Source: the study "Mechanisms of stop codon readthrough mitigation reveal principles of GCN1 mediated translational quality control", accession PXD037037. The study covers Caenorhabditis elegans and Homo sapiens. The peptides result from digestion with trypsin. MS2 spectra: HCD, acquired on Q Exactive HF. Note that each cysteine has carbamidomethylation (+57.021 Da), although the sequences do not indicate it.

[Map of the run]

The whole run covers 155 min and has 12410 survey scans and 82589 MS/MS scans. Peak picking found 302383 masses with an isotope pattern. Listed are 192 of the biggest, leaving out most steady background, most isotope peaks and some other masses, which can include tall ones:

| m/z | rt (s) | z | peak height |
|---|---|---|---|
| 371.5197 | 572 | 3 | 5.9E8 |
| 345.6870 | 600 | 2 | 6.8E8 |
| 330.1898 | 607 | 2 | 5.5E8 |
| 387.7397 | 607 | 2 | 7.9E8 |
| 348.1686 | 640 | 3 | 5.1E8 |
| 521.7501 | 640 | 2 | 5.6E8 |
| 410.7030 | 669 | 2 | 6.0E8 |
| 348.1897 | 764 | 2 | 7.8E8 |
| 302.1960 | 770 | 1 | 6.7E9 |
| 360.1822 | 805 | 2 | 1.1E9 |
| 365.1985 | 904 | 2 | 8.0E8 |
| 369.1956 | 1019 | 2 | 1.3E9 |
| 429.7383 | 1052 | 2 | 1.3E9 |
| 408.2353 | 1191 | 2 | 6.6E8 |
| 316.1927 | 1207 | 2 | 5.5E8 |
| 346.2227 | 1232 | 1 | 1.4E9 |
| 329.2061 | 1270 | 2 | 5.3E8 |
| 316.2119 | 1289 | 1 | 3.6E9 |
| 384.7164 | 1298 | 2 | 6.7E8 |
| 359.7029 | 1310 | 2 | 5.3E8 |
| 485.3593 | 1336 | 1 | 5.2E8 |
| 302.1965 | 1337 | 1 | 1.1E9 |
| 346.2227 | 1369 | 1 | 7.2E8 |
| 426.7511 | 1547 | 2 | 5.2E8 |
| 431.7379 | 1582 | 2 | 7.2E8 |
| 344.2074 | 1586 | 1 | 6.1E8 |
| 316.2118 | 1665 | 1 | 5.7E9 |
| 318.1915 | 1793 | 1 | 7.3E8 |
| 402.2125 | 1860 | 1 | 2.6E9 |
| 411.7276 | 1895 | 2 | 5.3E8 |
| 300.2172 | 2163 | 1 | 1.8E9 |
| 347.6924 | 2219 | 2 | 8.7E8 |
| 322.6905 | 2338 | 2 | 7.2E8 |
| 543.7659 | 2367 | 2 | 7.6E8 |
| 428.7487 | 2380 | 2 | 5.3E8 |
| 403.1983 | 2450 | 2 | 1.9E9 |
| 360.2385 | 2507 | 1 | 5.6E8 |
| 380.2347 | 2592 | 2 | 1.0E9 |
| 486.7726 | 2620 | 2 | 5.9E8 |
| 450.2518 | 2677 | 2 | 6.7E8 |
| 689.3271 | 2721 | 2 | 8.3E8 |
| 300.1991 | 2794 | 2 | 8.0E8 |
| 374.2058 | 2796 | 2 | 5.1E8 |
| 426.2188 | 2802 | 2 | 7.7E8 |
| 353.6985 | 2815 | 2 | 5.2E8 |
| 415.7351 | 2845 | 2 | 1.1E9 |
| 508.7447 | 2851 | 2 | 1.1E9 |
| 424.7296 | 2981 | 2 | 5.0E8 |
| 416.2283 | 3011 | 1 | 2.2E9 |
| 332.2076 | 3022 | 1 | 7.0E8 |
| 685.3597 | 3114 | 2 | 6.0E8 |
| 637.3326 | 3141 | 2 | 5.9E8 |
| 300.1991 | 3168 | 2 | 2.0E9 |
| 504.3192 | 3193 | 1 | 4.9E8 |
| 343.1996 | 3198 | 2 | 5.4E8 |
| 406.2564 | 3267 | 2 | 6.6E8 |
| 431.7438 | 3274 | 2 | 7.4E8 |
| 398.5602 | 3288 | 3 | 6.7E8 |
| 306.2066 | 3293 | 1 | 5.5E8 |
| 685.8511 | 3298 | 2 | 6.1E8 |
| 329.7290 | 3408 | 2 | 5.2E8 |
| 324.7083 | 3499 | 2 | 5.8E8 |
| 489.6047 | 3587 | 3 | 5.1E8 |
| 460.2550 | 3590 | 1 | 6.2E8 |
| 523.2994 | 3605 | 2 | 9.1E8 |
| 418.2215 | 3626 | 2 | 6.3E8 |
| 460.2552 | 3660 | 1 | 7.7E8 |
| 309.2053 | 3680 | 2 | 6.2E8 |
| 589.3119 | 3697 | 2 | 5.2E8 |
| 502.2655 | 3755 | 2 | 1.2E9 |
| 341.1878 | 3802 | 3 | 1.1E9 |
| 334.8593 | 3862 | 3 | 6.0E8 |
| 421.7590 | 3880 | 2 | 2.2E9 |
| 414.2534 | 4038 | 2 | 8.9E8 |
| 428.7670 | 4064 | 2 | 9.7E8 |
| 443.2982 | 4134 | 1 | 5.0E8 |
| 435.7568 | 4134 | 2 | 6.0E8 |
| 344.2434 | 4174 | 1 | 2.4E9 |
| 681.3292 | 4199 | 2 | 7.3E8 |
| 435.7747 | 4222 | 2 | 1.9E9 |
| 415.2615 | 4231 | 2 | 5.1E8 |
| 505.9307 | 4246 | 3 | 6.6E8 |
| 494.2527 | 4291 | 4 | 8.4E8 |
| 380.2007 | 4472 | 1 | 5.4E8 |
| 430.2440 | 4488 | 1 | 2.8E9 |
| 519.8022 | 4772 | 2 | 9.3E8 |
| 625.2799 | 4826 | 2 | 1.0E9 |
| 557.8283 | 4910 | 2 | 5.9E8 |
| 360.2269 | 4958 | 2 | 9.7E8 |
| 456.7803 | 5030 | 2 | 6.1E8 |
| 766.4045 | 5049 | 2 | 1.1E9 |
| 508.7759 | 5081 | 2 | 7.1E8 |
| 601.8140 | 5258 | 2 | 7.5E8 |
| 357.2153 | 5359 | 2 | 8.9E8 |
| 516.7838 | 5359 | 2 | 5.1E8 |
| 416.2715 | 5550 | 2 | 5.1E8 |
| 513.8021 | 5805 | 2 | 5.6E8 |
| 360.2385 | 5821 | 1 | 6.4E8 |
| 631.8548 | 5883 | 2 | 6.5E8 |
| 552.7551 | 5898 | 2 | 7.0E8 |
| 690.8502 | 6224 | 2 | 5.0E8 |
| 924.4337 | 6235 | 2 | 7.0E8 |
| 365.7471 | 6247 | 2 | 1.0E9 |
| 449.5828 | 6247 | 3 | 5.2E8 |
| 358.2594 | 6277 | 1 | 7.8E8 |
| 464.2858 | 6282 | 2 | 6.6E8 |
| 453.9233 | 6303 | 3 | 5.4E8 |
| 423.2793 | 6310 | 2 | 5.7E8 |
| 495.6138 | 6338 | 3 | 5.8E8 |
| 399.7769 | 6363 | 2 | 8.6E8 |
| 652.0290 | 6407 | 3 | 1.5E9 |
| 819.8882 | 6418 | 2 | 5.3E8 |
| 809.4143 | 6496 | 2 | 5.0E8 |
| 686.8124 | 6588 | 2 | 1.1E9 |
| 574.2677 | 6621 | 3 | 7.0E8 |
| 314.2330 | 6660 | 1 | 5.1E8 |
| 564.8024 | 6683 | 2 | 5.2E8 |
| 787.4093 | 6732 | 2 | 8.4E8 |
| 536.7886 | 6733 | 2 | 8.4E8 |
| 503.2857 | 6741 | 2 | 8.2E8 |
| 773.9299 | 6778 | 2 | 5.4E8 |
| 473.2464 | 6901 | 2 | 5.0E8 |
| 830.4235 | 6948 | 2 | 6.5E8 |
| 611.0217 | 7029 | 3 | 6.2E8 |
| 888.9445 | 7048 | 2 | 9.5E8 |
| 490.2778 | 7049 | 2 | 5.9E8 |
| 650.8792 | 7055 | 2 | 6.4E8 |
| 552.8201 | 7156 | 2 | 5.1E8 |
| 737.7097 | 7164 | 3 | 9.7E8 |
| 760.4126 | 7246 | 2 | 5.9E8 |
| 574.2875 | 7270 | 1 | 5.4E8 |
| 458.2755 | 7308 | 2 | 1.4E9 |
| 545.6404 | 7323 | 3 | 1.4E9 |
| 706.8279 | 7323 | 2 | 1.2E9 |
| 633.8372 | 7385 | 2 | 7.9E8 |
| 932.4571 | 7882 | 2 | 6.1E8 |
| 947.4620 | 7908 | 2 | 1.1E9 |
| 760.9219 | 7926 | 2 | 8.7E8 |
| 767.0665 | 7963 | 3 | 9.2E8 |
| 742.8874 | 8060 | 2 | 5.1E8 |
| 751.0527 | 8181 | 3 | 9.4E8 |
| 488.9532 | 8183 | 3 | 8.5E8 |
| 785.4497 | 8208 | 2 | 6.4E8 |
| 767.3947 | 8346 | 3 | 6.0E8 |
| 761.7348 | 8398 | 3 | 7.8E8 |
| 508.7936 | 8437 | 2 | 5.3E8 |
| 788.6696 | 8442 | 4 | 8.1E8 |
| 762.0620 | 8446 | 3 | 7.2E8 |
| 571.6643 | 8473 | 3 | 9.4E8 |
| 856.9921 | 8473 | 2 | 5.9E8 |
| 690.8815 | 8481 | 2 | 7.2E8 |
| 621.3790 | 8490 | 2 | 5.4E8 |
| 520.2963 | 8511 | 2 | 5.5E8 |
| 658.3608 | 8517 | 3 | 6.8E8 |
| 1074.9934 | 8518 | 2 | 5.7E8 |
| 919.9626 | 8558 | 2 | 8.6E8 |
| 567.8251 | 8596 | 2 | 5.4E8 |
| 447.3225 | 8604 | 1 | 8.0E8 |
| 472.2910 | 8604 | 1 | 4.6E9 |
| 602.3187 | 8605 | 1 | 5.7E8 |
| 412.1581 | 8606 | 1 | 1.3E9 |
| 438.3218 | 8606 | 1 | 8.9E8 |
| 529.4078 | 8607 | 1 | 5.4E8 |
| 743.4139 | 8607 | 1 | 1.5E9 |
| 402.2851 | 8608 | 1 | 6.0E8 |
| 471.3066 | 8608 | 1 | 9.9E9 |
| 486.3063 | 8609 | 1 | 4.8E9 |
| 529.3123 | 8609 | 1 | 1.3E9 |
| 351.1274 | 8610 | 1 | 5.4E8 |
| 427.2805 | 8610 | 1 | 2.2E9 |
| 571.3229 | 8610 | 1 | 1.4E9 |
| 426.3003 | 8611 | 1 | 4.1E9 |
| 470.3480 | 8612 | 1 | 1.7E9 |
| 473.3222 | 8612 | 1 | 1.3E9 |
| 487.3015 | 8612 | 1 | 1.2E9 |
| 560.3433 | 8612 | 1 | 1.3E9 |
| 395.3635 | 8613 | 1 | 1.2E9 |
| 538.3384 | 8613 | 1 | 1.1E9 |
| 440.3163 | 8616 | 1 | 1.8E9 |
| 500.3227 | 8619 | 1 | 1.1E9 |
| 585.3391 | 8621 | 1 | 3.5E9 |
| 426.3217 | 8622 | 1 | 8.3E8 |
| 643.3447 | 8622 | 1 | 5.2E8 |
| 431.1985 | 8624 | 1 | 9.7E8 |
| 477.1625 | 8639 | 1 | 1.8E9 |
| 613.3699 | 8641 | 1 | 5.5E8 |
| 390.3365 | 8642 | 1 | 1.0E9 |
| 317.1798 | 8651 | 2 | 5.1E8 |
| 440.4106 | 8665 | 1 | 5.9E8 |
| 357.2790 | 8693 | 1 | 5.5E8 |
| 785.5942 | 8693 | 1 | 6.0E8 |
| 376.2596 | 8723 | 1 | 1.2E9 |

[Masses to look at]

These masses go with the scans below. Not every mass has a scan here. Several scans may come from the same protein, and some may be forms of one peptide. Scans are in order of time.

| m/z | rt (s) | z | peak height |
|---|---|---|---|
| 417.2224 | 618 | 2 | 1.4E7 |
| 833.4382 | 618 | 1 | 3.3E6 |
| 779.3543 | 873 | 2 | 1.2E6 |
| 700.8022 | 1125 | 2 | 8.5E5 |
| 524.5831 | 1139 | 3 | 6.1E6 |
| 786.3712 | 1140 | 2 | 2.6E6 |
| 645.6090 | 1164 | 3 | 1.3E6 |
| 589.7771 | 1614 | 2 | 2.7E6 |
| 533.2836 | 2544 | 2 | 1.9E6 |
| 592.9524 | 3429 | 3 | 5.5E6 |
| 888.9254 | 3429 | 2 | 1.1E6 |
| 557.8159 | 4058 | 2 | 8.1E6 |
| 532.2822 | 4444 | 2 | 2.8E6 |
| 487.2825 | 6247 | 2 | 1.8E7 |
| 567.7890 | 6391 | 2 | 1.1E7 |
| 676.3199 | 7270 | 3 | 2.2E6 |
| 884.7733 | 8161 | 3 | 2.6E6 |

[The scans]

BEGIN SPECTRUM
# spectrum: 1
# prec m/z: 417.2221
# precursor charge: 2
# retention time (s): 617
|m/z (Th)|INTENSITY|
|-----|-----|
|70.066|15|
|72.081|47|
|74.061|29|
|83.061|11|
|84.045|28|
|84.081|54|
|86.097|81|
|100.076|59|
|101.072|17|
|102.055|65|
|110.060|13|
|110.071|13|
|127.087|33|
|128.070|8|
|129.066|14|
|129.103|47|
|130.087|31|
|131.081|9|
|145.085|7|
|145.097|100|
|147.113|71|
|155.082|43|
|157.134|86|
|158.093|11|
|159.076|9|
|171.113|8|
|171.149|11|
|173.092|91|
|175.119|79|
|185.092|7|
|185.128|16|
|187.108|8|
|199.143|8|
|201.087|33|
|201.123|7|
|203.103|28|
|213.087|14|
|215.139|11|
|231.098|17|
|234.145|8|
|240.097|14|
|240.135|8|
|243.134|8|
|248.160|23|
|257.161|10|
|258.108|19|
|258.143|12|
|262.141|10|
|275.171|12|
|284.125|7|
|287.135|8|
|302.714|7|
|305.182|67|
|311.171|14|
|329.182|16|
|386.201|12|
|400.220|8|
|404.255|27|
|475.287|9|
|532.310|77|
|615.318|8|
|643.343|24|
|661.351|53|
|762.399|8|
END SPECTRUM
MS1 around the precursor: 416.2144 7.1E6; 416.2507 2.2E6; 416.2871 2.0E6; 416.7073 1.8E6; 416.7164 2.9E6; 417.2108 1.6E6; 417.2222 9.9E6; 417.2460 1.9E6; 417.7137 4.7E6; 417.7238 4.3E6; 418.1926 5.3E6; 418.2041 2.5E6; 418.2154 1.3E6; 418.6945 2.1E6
Peaks accounted for: y1 +K at 147.113 | y2 +T at 248.160 | y3 +G at 305.182 | y4 +V at 404.255 | y5 +A at 475.287 | y6 +G at 532.310 | y7 +E at 661.351 | y8 +T at 762.399 | b2 +AT at 173.092 | y1-H2O at 129.103 | y1-NH3 at 130.087 | y6-NH3++ at 258.143 | y7-H2O at 643.343 | b2-H2O at 155.082 | b3-H2O at 284.125 | a2 at 145.097 | int GA-CO at 101.072 | int GA at 129.066 | int GT-CO at 131.081 | int GT at 159.076 | int AV at 171.113 | int TE-CO at 203.103 | int TE-H2O at 213.087 | int TE at 231.098 | int EGA-H2O at 240.097 | int EGA at 258.108 | int AVGT at 329.182 | immonium V at 72.081 | immonium T at 74.061 | immonium E-H2O at 84.045 | immonium K-NH3 at 84.081 | immonium E at 102.055
Rank 1: ATEGAVGTK
Confidence: 99%
Protein: Nose resistant to fluoxetine protein 6 (nrf-6, Q09225)

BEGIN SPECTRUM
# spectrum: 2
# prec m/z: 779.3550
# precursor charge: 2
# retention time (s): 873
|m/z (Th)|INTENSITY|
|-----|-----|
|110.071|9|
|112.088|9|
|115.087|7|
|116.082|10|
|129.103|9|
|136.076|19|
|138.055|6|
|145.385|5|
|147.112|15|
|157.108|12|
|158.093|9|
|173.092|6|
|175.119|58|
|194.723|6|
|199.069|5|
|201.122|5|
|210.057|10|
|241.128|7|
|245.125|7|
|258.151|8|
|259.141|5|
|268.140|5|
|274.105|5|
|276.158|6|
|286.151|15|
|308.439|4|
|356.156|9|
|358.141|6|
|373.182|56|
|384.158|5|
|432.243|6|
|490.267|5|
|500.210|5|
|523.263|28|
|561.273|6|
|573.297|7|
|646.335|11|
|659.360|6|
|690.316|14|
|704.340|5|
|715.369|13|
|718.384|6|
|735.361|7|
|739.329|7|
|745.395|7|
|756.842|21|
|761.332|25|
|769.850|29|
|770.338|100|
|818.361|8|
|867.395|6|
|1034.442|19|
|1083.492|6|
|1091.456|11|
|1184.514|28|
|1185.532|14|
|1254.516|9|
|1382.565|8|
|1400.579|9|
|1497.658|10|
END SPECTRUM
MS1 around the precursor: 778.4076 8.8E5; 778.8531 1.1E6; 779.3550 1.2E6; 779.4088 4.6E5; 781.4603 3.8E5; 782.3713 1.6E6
Peaks accounted for: y1 +R at 175.119 | y4 +GYQ at 523.263 | y6 +SE at 739.329 | y7 +Q at 867.395 | y10 +TSE at 1184.514 | y12 +TD at 1400.579 | b3 +RTD at 373.182 | b5 +TS at 561.273 | b6 +E at 690.316 | b7 +Q at 818.361 | b9 +SE at 1034.442 | b10 +G at 1091.456 | b11 +Y at 1254.516 | b12 +Q at 1382.565 | y1-H2O at 157.108 | y1-NH3 at 158.093 | y2-NH3 at 286.151 | b2-NH3 at 241.128 | b3-NH3 at 356.156 | prec-H2O++ at 769.850 | prec-NH3++ at 770.338 | int SEG at 274.105 | immonium R-NH3 at 112.088 | immonium Y at 136.076
Rank 1: RTDTSEQSEGYQR selected as M+1
Confidence: 99%
Protein: Protein CASC3 (casc-3, G5EDE4)

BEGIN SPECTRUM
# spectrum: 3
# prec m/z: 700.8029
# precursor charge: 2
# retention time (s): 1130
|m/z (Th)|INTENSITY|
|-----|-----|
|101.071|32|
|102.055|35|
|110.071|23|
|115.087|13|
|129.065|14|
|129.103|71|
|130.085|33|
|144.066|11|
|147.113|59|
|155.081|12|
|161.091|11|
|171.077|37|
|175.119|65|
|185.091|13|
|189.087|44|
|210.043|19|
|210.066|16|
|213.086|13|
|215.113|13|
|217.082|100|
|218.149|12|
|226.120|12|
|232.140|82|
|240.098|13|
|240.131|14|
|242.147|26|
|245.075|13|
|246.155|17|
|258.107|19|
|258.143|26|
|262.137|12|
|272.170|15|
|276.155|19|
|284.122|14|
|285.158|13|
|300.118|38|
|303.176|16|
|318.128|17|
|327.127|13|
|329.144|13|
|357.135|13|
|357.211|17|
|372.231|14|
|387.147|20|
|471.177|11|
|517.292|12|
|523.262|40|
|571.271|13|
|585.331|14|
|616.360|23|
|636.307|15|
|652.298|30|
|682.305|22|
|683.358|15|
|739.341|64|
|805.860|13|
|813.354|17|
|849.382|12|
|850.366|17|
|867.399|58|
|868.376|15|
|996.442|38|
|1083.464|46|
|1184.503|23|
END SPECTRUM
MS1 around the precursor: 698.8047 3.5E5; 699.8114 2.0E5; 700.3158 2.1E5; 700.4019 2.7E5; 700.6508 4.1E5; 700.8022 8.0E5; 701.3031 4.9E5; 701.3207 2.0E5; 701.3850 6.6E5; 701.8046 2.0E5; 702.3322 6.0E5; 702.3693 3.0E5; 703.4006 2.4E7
Peaks accounted for: y1 +R at 175.119 | y2 +Q at 303.176 | y4 +GY at 523.262 | y5 +E at 652.298 | y6 +S at 739.341 | y7 +Q at 867.399 | y8 +E at 996.442 | y9 +S at 1083.464 | y10 +T at 1184.503 | b2 +TD at 217.082 | b3 +T at 318.128 | y7-H2O at 849.382 | y7-NH3 at 850.366 | b3-H2O at 300.118 | b4-H2O at 387.147 | a2 at 189.087 | immonium Q at 101.071 | immonium E at 102.055
Rank 1: TDTSEQSEGYQR
Confidence: 99%
Protein: Protein CASC3 (casc-3, G5EDE4)

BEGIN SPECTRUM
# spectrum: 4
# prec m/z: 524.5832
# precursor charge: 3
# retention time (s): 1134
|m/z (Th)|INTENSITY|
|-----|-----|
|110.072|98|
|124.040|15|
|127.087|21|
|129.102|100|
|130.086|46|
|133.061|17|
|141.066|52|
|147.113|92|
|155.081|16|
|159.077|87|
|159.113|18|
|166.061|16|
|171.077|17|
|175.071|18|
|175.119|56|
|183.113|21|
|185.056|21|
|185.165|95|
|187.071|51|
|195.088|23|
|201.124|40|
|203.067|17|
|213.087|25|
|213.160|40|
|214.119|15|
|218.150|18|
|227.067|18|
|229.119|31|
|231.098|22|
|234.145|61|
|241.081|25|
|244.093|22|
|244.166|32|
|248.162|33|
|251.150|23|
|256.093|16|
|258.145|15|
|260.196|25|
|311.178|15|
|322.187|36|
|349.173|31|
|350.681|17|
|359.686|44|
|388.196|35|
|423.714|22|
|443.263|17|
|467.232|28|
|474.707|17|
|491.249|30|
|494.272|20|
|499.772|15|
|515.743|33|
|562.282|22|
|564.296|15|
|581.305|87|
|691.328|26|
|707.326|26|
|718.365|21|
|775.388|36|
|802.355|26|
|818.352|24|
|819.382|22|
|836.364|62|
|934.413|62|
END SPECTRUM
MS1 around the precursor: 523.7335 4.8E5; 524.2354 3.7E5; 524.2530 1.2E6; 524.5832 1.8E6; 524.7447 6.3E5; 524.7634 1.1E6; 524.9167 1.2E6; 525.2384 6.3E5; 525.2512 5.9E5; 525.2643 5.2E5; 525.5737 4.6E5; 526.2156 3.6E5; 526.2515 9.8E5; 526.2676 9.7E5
Peaks accounted for: y1 +K at 147.113 | y4 +PAQ at 443.263 | y9++ at 499.772 | y10++ +E at 564.296 | b2 +GE at 187.071 | y1-H2O at 129.102 | y1-NH3 at 130.086 | y2-NH3 at 258.145 | a2 at 159.077
Rank 1: GEEEEDQGVRPAQK
Confidence: 90%
Protein: Protein CASC3 (casc-3, G5EDE4)
Probable second peptide in the scan: IDQENVDSK (2+), giving b2 at 229.119 | y2 at 234.145 | y3 at 349.173 | y5 at 562.282 | y6 at 691.328 | y7 at 819.382 | y8 at 934.413

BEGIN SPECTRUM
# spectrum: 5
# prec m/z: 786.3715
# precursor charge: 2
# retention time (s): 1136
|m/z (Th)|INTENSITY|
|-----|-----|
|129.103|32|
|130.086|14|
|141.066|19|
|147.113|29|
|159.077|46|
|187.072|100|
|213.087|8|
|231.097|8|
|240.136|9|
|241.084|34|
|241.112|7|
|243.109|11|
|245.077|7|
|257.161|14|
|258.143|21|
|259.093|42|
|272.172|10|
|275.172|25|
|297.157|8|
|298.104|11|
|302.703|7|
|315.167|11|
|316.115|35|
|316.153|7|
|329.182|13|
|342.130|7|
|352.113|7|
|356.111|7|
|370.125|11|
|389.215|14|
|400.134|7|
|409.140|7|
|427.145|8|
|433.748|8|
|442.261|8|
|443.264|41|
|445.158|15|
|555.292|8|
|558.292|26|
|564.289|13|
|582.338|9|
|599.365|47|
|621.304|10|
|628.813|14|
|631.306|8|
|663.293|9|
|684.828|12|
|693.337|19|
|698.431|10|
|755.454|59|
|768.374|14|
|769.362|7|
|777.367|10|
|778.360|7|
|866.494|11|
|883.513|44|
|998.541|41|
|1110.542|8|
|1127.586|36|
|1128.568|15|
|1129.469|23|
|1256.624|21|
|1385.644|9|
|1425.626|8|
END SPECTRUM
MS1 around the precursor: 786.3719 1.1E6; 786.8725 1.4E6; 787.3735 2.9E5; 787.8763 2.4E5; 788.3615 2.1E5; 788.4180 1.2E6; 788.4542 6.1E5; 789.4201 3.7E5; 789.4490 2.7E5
Same neutral mass as scan 4, at another charge and at about the same time. Recurring here: scan 4's b2, y1, y4 and y10++.
Peaks accounted for: y1 +K at 147.113 | y2 +Q at 275.172 | y4 +PA at 443.264 | y5 +R at 599.365 | y6 +V at 698.431 | y7 +G at 755.454 | y8 +Q at 883.513 | y8++ at 442.261 | y9 +D at 998.541 | y10 +E at 1127.586 | y10++ at 564.289 | y11 +E at 1256.624 | y11++ at 628.813 | y12++ +E at 693.337 | b2 +GE at 187.072 | b3 +E at 316.115 | b4 +E at 445.158 | b10 at 1129.469 | b13 +PAQ at 1425.626 | y1-H2O at 129.103 | y1-NH3 at 130.086 | y2-H2O at 257.161 | y2-NH3 at 258.143 | y3-NH3 at 329.182 | y5-NH3 at 582.338 | y8-NH3 at 866.494 | y8-NH3++ at 433.748 | y10-NH3 at 1110.542 | y10-H2O++ at 555.292 | y12-NH3++ at 684.828 | b3-H2O at 298.104 | b4-H2O at 427.145 | a2 at 159.077 | prec-H2O++ at 777.367 | int EE-CO at 231.097 | int EE-H2O at 241.084 | int ED at 245.077 | int EE at 259.093 | int PAQ at 297.157
Rank 1: GEEEEDQGVRPAQK
Confidence: 99%
Protein: Protein CASC3 (casc-3, G5EDE4)

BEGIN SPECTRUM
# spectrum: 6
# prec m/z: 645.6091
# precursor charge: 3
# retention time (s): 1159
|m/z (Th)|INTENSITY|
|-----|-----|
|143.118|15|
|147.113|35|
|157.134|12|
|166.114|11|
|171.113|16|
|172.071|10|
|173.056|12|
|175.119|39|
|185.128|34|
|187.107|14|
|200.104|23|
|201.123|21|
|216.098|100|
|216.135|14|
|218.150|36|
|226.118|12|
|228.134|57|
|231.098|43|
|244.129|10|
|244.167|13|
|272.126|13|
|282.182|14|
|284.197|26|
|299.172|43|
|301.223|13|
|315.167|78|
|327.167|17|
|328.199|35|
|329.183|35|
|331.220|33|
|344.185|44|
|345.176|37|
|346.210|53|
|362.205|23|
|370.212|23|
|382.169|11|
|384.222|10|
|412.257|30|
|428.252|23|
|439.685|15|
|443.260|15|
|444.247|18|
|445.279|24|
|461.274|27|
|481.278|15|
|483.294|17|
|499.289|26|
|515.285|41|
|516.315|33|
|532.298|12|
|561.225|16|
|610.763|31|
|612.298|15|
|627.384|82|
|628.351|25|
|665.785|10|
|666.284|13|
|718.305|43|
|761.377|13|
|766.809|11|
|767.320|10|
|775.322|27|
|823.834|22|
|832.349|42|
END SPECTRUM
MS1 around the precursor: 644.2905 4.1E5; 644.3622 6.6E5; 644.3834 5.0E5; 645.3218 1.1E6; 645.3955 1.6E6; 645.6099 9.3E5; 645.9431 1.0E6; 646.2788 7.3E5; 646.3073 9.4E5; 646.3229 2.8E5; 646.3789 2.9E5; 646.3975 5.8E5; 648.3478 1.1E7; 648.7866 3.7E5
Peaks accounted for: y1 +R at 175.119 | y2 +R at 331.220 | y2++ at 166.114 | y6++ at 382.169 | y7++ +D at 439.685 | y9++ +QD at 561.225 | y10++ +V at 610.763 | y12++ +SQ at 718.305 | y13++ +N at 775.322 | y14++ +N at 832.349 | b2 +GD at 173.056 | b3 +V at 272.126 | y11-H2O++ at 665.785 | y11-NH3++ at 666.284 | y13-NH3++ at 766.809 | y14-NH3++ at 823.834 | a3 at 244.129 | int SQV at 315.167
Rank 1: GDVNNSQVQDDDSDDRR
Confidence: 99%
Protein: Protein CASC3 (casc-3, G5EDE4)

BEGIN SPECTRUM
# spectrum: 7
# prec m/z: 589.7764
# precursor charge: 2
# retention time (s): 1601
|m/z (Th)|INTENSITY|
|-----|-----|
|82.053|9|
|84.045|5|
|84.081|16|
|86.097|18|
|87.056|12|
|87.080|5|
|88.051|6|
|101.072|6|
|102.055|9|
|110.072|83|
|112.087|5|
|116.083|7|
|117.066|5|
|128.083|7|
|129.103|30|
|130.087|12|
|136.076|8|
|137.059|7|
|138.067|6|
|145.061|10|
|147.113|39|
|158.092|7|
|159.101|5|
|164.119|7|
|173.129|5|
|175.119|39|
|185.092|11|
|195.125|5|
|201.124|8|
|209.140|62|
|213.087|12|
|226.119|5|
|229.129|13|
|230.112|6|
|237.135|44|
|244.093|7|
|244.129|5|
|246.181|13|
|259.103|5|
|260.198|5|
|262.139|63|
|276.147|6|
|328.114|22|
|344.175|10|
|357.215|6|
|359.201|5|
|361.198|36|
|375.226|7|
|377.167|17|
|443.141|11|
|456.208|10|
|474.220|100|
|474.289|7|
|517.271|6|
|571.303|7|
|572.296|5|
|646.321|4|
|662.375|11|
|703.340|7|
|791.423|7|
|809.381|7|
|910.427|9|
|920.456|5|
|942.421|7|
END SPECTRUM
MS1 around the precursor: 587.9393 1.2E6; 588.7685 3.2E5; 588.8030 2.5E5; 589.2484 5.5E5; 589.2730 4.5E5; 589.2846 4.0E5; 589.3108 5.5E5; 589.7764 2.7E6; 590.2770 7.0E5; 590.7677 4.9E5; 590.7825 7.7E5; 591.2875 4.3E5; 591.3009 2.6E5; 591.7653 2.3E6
Peaks accounted for: y1 +K at 147.113 | y2 +V at 246.181 | y3 +E at 375.226 | y4 +V at 474.289 | y6 +ST at 662.375 | y8 +EE at 920.456 | b2 +SG at 145.061 | b3 +N at 259.103 | y1-H2O at 129.103 | y1-NH3 at 130.087 | y3-H2O at 357.215 | a2 at 117.066 | immonium E-H2O at 84.045 | immonium K-NH3 at 84.081 | immonium N at 87.056 | immonium E at 102.055
Rank 1: SGNEESTVEVK
Confidence: 90%
Protein: Protein CASC3 (casc-3, G5EDE4)

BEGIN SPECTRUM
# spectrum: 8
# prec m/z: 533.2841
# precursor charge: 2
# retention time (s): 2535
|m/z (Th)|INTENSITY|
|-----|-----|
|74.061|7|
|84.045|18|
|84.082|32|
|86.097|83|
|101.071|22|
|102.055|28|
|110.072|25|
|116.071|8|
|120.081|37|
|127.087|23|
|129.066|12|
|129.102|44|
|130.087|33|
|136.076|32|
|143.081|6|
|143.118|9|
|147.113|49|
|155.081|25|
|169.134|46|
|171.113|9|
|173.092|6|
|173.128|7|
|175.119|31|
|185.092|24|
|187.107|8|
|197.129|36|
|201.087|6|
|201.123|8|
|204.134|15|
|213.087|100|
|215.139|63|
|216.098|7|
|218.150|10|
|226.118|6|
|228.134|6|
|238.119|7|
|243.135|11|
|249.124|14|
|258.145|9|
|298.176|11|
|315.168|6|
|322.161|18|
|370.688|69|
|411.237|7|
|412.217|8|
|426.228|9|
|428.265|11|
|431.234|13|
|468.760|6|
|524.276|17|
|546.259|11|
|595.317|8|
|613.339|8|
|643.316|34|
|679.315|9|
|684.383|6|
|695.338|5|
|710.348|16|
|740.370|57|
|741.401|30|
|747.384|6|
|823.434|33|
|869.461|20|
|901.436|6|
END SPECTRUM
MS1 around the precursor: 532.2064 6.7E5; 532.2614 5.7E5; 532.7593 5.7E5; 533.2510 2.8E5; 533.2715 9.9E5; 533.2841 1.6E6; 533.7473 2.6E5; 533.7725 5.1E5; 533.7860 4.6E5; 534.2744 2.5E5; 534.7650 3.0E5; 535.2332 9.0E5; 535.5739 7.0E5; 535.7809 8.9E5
Peaks accounted for: y1 +K at 147.113 | y4 +RYE at 595.317 | y5 +D at 710.348 | y6 +L at 823.434 | y6++ at 412.217 | y7++ +I at 468.760 | b2 +EI at 243.135 | y1-H2O at 129.102 | y1-NH3 at 130.087 | y2-H2O at 258.145 | b7-H2O at 901.436 | a1 at 102.055 | a2 at 215.139 | prec-H2O++ at 524.276 | immonium E-H2O at 84.045 | immonium K-NH3 at 84.082 | immonium L/I at 86.097 | immonium Y at 136.076
Rank 1: EILDRYEK
Confidence: 99%
Protein: Endoplasmic reticulum junction formation protein lunapark-1 (lnp-1, Q17667)

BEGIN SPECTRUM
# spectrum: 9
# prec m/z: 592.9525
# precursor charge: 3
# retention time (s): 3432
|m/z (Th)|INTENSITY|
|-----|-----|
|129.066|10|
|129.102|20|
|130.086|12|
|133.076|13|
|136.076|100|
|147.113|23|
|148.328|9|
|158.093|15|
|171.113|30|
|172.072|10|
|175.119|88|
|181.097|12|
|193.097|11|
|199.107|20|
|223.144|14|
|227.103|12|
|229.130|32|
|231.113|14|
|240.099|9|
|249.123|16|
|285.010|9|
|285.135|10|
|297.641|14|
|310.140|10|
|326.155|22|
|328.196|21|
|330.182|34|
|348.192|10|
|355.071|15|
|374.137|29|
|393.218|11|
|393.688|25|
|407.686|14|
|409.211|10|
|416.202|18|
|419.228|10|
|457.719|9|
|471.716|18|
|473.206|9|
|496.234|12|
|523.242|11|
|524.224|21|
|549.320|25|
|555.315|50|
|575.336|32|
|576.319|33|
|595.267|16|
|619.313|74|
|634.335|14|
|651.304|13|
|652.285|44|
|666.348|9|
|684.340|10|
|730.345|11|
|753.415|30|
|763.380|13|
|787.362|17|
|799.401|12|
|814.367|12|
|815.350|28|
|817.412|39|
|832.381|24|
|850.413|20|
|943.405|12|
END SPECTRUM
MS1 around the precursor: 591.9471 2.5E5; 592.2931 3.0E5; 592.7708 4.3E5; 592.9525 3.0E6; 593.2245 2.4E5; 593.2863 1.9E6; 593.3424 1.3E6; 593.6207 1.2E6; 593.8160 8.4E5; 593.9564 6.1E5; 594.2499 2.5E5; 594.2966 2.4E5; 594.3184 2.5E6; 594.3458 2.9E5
Peaks accounted for: y1 +K at 147.113 | y3 +M[Oxidation]V at 393.218 | y5 +PE at 619.313 | y7 +PT at 817.412 | y7++ at 409.211 | b7 at 832.381 | y1-H2O at 129.102 | y1-NH3 at 130.086 | y5-CH4SO at 555.315 | y7-CH4SO at 753.415 | y7-H2O at 799.401 | b2-NH3 at 240.099 | b4-H2O at 523.242 | b4-NH3 at 524.224 | b5-NH3 at 595.267 | b5-H2O++ at 297.641 | b6-H2O at 651.304 | b6-NH3 at 652.285 | b6-H2O++ at 326.155 | b7-H2O at 814.367 | b7-NH3 at 815.350 | b7-H2O++ at 407.686 | b8-NH3 at 943.405 | b8-H2O++ at 471.716 | a2 at 229.130 | int AG at 129.066 | int PT-CO at 171.113 | int PT-H2O at 181.097 | int PT at 199.107 | int PE at 227.103 | int FH at 285.135 | int PEM[Oxidation] at 374.137 | int PEM[Oxidation]V at 473.206 | immonium Y at 136.076
Rank 1: QQFHAGYQPTPEM[Oxidation]VK
Confidence: 90%
Protein: Fatty-acid and retinol-binding protein 1 (far-6, Q9XUB7)

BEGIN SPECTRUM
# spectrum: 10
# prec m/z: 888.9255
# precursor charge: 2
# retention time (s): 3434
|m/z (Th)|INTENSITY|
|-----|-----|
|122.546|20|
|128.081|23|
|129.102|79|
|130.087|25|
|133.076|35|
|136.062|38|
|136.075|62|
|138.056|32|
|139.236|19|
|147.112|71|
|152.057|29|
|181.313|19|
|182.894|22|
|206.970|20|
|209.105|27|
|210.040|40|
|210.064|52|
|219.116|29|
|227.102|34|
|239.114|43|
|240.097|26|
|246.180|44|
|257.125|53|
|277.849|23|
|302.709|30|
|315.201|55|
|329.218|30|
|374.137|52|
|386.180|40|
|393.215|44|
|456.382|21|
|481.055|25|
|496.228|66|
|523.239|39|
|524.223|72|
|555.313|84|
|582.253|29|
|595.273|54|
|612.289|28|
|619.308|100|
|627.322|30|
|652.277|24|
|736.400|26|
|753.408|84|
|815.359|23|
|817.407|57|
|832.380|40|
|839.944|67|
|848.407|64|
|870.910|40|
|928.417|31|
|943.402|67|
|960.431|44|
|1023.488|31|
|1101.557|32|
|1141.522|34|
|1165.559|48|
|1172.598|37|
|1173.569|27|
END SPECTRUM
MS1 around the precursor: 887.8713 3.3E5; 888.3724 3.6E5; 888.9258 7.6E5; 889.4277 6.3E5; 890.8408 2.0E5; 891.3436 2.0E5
Same neutral mass as scan 9, at another charge and at about the same time. Shared peaks include scan 9's b7, y1, y3, y5 and y7.
Peaks accounted for: y1 +K at 147.112 | y2 +V at 246.180 | y3 +M[Oxidation] at 393.215 | y5 +PE at 619.308 | y7 +PT at 817.407 | y10 +GYQ at 1165.559 | b2 +QQ at 257.125 | b5 +FHA at 612.289 | b7 +GY at 832.380 | b8 +Q at 960.431 | y1-H2O at 129.102 | y1-NH3 at 130.087 | y3-CH4SO at 329.218 | y5-CH4SO at 555.313 | y7-CH4SO at 753.408 | y10-CH4SO at 1101.557 | y11-CH4SO at 1172.598 | b2-H2O at 239.114 | b2-NH3 at 240.097 | b3-H2O at 386.180 | b4-H2O at 523.239 | b4-NH3 at 524.223 | b5-NH3 at 595.273 | b6-NH3 at 652.277 | b7-NH3 at 815.359 | b8-NH3 at 943.402 | b10-NH3 at 1141.522 | int PE at 227.102 | int PEM[Oxidation] at 374.137 | immonium Y at 136.075
Rank 1: QQFHAGYQPTPEM[Oxidation]VK
Confidence: 99%
Protein: Fatty-acid and retinol-binding protein 1 (far-6, Q9XUB7)

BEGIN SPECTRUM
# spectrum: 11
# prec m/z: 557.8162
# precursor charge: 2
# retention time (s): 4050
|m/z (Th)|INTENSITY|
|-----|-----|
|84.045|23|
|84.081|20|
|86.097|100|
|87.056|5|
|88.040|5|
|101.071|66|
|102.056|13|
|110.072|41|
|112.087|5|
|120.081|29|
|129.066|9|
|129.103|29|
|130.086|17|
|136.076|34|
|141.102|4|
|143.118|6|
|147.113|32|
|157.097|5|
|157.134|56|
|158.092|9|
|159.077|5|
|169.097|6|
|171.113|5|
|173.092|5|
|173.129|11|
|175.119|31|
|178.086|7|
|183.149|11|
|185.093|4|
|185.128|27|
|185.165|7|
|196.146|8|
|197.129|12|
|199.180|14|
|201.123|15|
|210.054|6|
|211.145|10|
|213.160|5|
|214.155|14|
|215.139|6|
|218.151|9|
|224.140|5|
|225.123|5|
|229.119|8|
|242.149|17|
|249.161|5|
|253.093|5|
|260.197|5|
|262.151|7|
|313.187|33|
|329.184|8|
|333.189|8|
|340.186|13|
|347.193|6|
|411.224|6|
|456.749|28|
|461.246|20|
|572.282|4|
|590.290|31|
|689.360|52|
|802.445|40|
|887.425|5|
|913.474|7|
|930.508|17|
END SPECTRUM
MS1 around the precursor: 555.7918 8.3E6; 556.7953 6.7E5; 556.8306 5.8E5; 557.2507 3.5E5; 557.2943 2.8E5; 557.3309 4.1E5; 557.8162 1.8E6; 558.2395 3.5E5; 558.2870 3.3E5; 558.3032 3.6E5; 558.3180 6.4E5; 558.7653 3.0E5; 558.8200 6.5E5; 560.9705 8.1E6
Peaks accounted for: y1 +R at 175.119 | y2 +S at 262.151 | y3 +A at 333.189 | y4 +Q at 461.246 | y5 +E at 590.290 | y6 +V at 689.360 | y7 +I at 802.445 | y8 +Q at 930.508 | b2 +AL at 185.128 | b3 +Q at 313.187 | y1-NH3 at 158.092 | y5-H2O at 572.282 | y8-NH3 at 913.474 | y8-H2O++ at 456.749 | a2 at 157.134 | int AS at 159.077 | int IV-CO at 185.165 | int VE-CO at 201.123 | int IV at 213.160 | int LQ-CO at 214.155 | int VE at 229.119 | int LQ at 242.149 | immonium E-H2O at 84.045 | immonium L/I at 86.097 | immonium Q at 101.071 | immonium E at 102.056 | immonium R-NH3 at 112.087
Rank 1: ALQIVEQASR
Confidence: 99%
Protein: Large ribosomal subunit protein uL15m (mrpl-15, Q9BPN6)

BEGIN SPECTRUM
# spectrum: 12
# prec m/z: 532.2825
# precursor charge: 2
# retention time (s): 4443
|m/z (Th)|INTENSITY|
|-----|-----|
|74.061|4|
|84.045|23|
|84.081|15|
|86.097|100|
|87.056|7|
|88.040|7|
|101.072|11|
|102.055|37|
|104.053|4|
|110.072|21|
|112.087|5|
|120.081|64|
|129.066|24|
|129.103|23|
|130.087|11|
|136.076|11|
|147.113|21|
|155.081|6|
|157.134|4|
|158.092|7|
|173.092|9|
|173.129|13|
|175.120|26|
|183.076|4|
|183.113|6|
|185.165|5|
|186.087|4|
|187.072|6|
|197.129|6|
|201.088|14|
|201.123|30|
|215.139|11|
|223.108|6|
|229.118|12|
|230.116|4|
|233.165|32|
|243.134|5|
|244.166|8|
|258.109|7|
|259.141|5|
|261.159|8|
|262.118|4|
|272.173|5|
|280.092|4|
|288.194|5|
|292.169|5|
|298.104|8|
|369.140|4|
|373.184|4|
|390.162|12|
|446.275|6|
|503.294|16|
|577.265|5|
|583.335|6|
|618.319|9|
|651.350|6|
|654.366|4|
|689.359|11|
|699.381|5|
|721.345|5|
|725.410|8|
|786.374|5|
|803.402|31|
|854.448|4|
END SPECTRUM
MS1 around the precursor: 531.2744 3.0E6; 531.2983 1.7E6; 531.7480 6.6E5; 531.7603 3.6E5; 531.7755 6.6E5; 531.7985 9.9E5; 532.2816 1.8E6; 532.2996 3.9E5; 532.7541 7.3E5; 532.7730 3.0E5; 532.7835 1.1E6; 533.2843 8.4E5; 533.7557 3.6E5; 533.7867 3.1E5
Peaks accounted for: y1 +R at 175.120 | y4 +INT at 503.294 | y5 +D at 618.319 | y6 +A at 689.359 | y7 +N at 803.402 | b2 +LF at 261.159 | y1-NH3 at 158.092 | y2-NH3 at 259.141 | y3-NH3 at 373.184 | y7-NH3 at 786.374 | a2 at 233.165 | immonium T at 74.061 | immonium L/I at 86.097 | immonium N at 87.056 | immonium D at 88.040 | immonium R-NH3 at 112.087 | immonium F at 120.081
Rank 1: LFNADINTR
Confidence: 99%
Protein: Large ribosomal subunit protein uL15m (mrpl-15, Q9BPN6)

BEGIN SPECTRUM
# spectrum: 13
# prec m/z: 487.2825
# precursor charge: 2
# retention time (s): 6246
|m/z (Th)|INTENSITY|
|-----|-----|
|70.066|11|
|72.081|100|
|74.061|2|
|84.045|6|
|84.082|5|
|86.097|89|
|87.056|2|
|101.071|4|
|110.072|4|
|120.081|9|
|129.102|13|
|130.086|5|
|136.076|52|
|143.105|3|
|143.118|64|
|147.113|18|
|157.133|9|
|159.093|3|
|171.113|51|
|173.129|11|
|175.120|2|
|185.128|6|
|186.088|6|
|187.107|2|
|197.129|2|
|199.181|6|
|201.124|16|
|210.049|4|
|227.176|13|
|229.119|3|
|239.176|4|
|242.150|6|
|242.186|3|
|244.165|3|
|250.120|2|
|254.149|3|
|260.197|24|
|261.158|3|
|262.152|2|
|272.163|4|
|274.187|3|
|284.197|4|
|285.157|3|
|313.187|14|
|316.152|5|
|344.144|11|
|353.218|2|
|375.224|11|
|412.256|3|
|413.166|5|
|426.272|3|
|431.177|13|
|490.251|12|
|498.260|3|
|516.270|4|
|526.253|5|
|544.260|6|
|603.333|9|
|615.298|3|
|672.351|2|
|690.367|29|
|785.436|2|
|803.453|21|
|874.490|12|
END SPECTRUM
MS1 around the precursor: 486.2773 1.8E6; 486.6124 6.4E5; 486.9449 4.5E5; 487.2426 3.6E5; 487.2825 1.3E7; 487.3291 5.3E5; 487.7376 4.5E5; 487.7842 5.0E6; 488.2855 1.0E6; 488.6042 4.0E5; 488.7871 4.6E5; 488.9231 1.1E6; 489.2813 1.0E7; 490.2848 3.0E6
Peaks accounted for: y1 +K at 147.113 | y2 +L at 260.197 | y3 +D at 375.224 | y4 +D at 490.251 | y5 +I at 603.333 | y6 +S at 690.367 | y7 +L at 803.453 | y8 +A at 874.490 | b2 +VA at 171.113 | b3 +L at 284.197 | y1-H2O at 129.102 | y1-NH3 at 130.086 | y2-H2O at 242.186 | y6-H2O at 672.351 | y7-H2O at 785.436 | b4-H2O at 353.218 | a2 at 143.118 | int AL-CO at 157.133 | int LS-CO at 173.129 | int AL at 185.128 | int LS at 201.124 | int ID at 229.119 | int ALS-H2O at 254.149 | int ALS at 272.163 | int SID at 316.152 | int IDD at 344.144 | int SIDD at 431.177 | immonium V at 72.081 | immonium K-NH3 at 84.082 | immonium L/I at 86.097
Rank 1: VALSIDDLK
Confidence: 99%
Protein: Endoplasmic reticulum junction formation protein lunapark-1 (lnp-1, Q17667)

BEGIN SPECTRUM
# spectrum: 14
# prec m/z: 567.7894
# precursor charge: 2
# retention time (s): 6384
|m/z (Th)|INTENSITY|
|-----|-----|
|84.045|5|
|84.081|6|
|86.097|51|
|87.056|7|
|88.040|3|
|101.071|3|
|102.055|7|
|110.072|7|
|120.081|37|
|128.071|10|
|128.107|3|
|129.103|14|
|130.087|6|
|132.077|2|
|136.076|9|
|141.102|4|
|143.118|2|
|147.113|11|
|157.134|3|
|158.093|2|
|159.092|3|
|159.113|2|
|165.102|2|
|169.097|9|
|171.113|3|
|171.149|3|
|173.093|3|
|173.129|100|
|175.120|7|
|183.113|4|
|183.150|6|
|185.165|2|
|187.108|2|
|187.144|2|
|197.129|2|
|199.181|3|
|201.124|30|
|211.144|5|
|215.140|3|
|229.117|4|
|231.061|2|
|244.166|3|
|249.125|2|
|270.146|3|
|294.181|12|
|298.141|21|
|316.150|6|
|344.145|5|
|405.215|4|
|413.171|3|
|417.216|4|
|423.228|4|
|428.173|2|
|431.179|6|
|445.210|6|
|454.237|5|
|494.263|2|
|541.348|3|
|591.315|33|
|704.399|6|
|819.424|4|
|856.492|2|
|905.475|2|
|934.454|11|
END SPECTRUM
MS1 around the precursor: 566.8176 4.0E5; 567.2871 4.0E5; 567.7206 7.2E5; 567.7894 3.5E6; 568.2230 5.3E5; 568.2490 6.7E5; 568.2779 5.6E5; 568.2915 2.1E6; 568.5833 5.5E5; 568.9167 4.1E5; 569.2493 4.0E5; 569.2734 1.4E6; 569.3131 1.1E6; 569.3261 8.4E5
Peaks accounted for: y1 +K at 147.113 | y2 +F at 294.181 | y3 +E at 423.228 | y4 +A at 494.263 | y5 +P at 591.315 | y6 +I at 704.399 | y7 +D at 819.424 | y8 +D at 934.454 | b2 +SL at 201.124 | b3 +D at 316.150 | b4 +D at 431.179 | y1-H2O at 129.103 | y1-NH3 at 130.087 | y3-H2O at 405.215 | b2-H2O at 183.113 | b3-H2O at 298.141 | b4-H2O at 413.171 | a2 at 173.129 | int PA-CO at 141.102 | int PA at 169.097 | int IP-CO at 183.150 | int IP at 211.144 | int LD at 229.117 | int DD at 231.061 | int LDD at 344.145 | int PAEF at 445.210 | immonium E-H2O at 84.045 | immonium K-NH3 at 84.081 | immonium L/I at 86.097 | immonium D at 88.040 | immonium E at 102.055 | immonium F at 120.081
Rank 1: SLDDIPAEFK
Confidence: 99%
Protein: Fatty-acid and retinol-binding protein 1 (far-6, Q9XUB7)

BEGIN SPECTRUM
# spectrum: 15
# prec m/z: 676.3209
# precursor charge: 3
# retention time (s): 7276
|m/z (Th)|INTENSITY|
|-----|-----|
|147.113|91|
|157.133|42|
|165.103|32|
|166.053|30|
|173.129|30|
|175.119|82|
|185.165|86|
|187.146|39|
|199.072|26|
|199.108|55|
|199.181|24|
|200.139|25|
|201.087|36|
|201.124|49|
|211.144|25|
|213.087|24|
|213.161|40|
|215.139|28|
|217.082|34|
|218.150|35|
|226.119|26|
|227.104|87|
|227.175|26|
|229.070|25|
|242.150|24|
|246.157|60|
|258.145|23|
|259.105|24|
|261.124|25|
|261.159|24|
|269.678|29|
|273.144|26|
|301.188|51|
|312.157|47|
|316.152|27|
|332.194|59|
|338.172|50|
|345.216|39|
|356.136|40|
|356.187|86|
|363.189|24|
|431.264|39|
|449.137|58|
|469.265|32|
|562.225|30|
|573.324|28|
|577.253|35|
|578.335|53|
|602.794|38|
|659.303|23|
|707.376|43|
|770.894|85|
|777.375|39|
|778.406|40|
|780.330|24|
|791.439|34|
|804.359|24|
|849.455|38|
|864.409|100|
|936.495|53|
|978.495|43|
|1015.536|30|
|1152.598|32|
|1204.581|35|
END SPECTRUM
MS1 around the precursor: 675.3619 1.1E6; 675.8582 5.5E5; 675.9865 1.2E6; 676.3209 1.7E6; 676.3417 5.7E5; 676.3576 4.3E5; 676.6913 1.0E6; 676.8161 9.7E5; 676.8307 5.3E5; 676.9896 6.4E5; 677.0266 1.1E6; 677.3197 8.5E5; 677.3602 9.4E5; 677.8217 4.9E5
Peaks accounted for: y1 +K at 147.113 | y2 +A at 218.150 | y3 +N at 332.194 | y4 +V at 431.264 | y5 +F at 578.335 | y6 +E at 707.376 | y7 +A at 778.406 | y8 +A at 849.455 | y9 +E at 978.495 | y11 +PE at 1204.581 | y11++ at 602.794 | b2 +ES at 217.082 | b7 at 659.303 | y2-H2O at 200.139 | y2-NH3 at 201.124 | b2-H2O at 199.072 | b3-H2O at 312.157 | b8-H2O at 804.359 | int SGN at 259.105
Rank 1: ESIASGNYPEEAAEFVNAK selected as M+1
Confidence: 99%
Protein: Tubulin-specific chaperone A (tbca-1, Q95XR1)

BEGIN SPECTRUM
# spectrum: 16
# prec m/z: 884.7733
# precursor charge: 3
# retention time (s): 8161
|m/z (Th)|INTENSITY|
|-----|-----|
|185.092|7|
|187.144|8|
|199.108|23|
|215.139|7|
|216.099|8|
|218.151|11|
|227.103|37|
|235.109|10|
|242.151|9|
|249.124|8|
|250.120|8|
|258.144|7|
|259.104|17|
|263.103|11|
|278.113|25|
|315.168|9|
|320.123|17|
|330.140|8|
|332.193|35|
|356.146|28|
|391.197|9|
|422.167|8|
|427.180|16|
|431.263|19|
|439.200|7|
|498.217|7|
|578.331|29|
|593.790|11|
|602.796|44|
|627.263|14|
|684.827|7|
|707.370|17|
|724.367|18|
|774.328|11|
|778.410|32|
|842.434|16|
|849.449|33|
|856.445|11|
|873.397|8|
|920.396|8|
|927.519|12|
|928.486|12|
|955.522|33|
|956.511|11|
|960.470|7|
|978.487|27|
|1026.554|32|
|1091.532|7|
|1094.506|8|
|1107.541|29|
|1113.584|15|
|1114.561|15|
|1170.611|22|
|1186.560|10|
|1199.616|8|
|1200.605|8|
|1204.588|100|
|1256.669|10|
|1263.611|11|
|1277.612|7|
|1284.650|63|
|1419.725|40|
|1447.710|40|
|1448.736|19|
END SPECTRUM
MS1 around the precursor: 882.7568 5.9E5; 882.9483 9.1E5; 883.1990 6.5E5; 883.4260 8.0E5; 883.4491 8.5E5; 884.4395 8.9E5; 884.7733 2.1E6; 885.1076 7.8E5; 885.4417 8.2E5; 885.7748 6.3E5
Peaks accounted for: y2 +AK at 218.151 | y3 +N at 332.193 | y4 +V at 431.263 | y5 +F at 578.331 | y6 +E at 707.370 | y7 +A at 778.410 | y8 +A at 849.449 | y9 +E at 978.487 | y10 +E at 1107.541 | y11 +P at 1204.588 | y11++ at 602.796 | y20++ at 1091.532 | b3 +AVA at 242.151 | b8 at 842.434 | b9 +I at 955.522 | b10 +A at 1026.554 | b11 +S at 1113.584 | b12 +G at 1170.611 | b13 +N at 1284.650 | b14 +Y at 1447.710 | b14++ at 724.367 | y3-NH3 at 315.168 | y9-H2O at 960.470 | y11-H2O at 1186.560 | y11-H2O++ at 593.790 | a13 at 1256.669 | a14 at 1419.725 | int PE-CO at 199.108 | int ASG at 216.099 | int PE at 227.103 | int NY-CO at 250.120 | int SGN at 259.104 | int NY at 278.113 | int ASGN at 330.140 | int PEE at 356.146 | int SGNY at 422.167 | int PEEA at 427.180 | int PEEAA at 498.217 | int PEEAAE at 627.263
Rank 1: AVADLRESIASGNYPEEAAEFVNAK selected as M+1
Confidence: 99%
Protein: Tubulin-specific chaperone A (tbca-1, Q95XR1)

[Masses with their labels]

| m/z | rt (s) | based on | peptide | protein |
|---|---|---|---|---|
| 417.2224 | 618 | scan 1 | ATEGAVGTK | nrf-6 |
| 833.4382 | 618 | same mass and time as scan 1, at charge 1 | ATEGAVGTK | nrf-6 |
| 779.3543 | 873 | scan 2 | RTDTSEQSEGYQR selected as M+1 | casc-3 |
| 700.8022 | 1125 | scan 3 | TDTSEQSEGYQR | casc-3 |
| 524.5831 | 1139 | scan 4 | GEEEEDQGVRPAQK | casc-3 |
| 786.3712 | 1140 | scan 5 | GEEEEDQGVRPAQK | casc-3 |
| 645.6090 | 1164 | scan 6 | GDVNNSQVQDDDSDDRR | casc-3 |
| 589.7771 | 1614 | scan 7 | SGNEESTVEVK | casc-3 |
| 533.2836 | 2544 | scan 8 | EILDRYEK | lnp-1 |
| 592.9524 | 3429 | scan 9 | QQFHAGYQPTPEM[Oxidation]VK | far-6 |
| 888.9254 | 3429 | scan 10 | QQFHAGYQPTPEM[Oxidation]VK | far-6 |
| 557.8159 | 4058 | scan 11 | ALQIVEQASR | mrpl-15 |
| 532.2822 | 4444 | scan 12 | LFNADINTR | mrpl-15 |
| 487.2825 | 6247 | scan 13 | VALSIDDLK | lnp-1 |
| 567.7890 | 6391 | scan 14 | SLDDIPAEFK | far-6 |
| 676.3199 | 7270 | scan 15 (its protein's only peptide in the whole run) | ESIASGNYPEEAAEFVNAK selected as M+1 | tbca-1 (rests on one peptide) |
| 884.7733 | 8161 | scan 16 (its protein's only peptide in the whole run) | AVADLRESIASGNYPEEAAEFVNAK selected as M+1 | tbca-1 (rests on one peptide) |

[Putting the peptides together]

- Scans 2, 3, 4, 5, 6 and 7: 5 peptides of Protein CASC3 (casc-3, G5EDE4). These scans cover residues 14-24, 108-124, 234-247 and 406-418 of its 584 residues.
- Scans 8 and 13: 2 peptides of Endoplasmic reticulum junction formation protein lunapark-1 (lnp-1, Q17667). These scans cover residues 18-26 and 129-136 of its 342 residues.
- Scans 9, 10 and 14: 2 peptides of Fatty-acid and retinol-binding protein 1 (far-6, Q9XUB7). These scans cover residues 26-35 and 123-137 of its 184 residues.
- Scans 11 and 12: 2 peptides of Large ribosomal subunit protein uL15m (mrpl-15, Q9BPN6). These scans cover residues 12-21 and 82-90 of its 298 residues.
- Scans 15 and 16: 2 peptides of Tubulin-specific chaperone A (tbca-1, Q95XR1). These scans cover residues 79-103 of its 111 residues.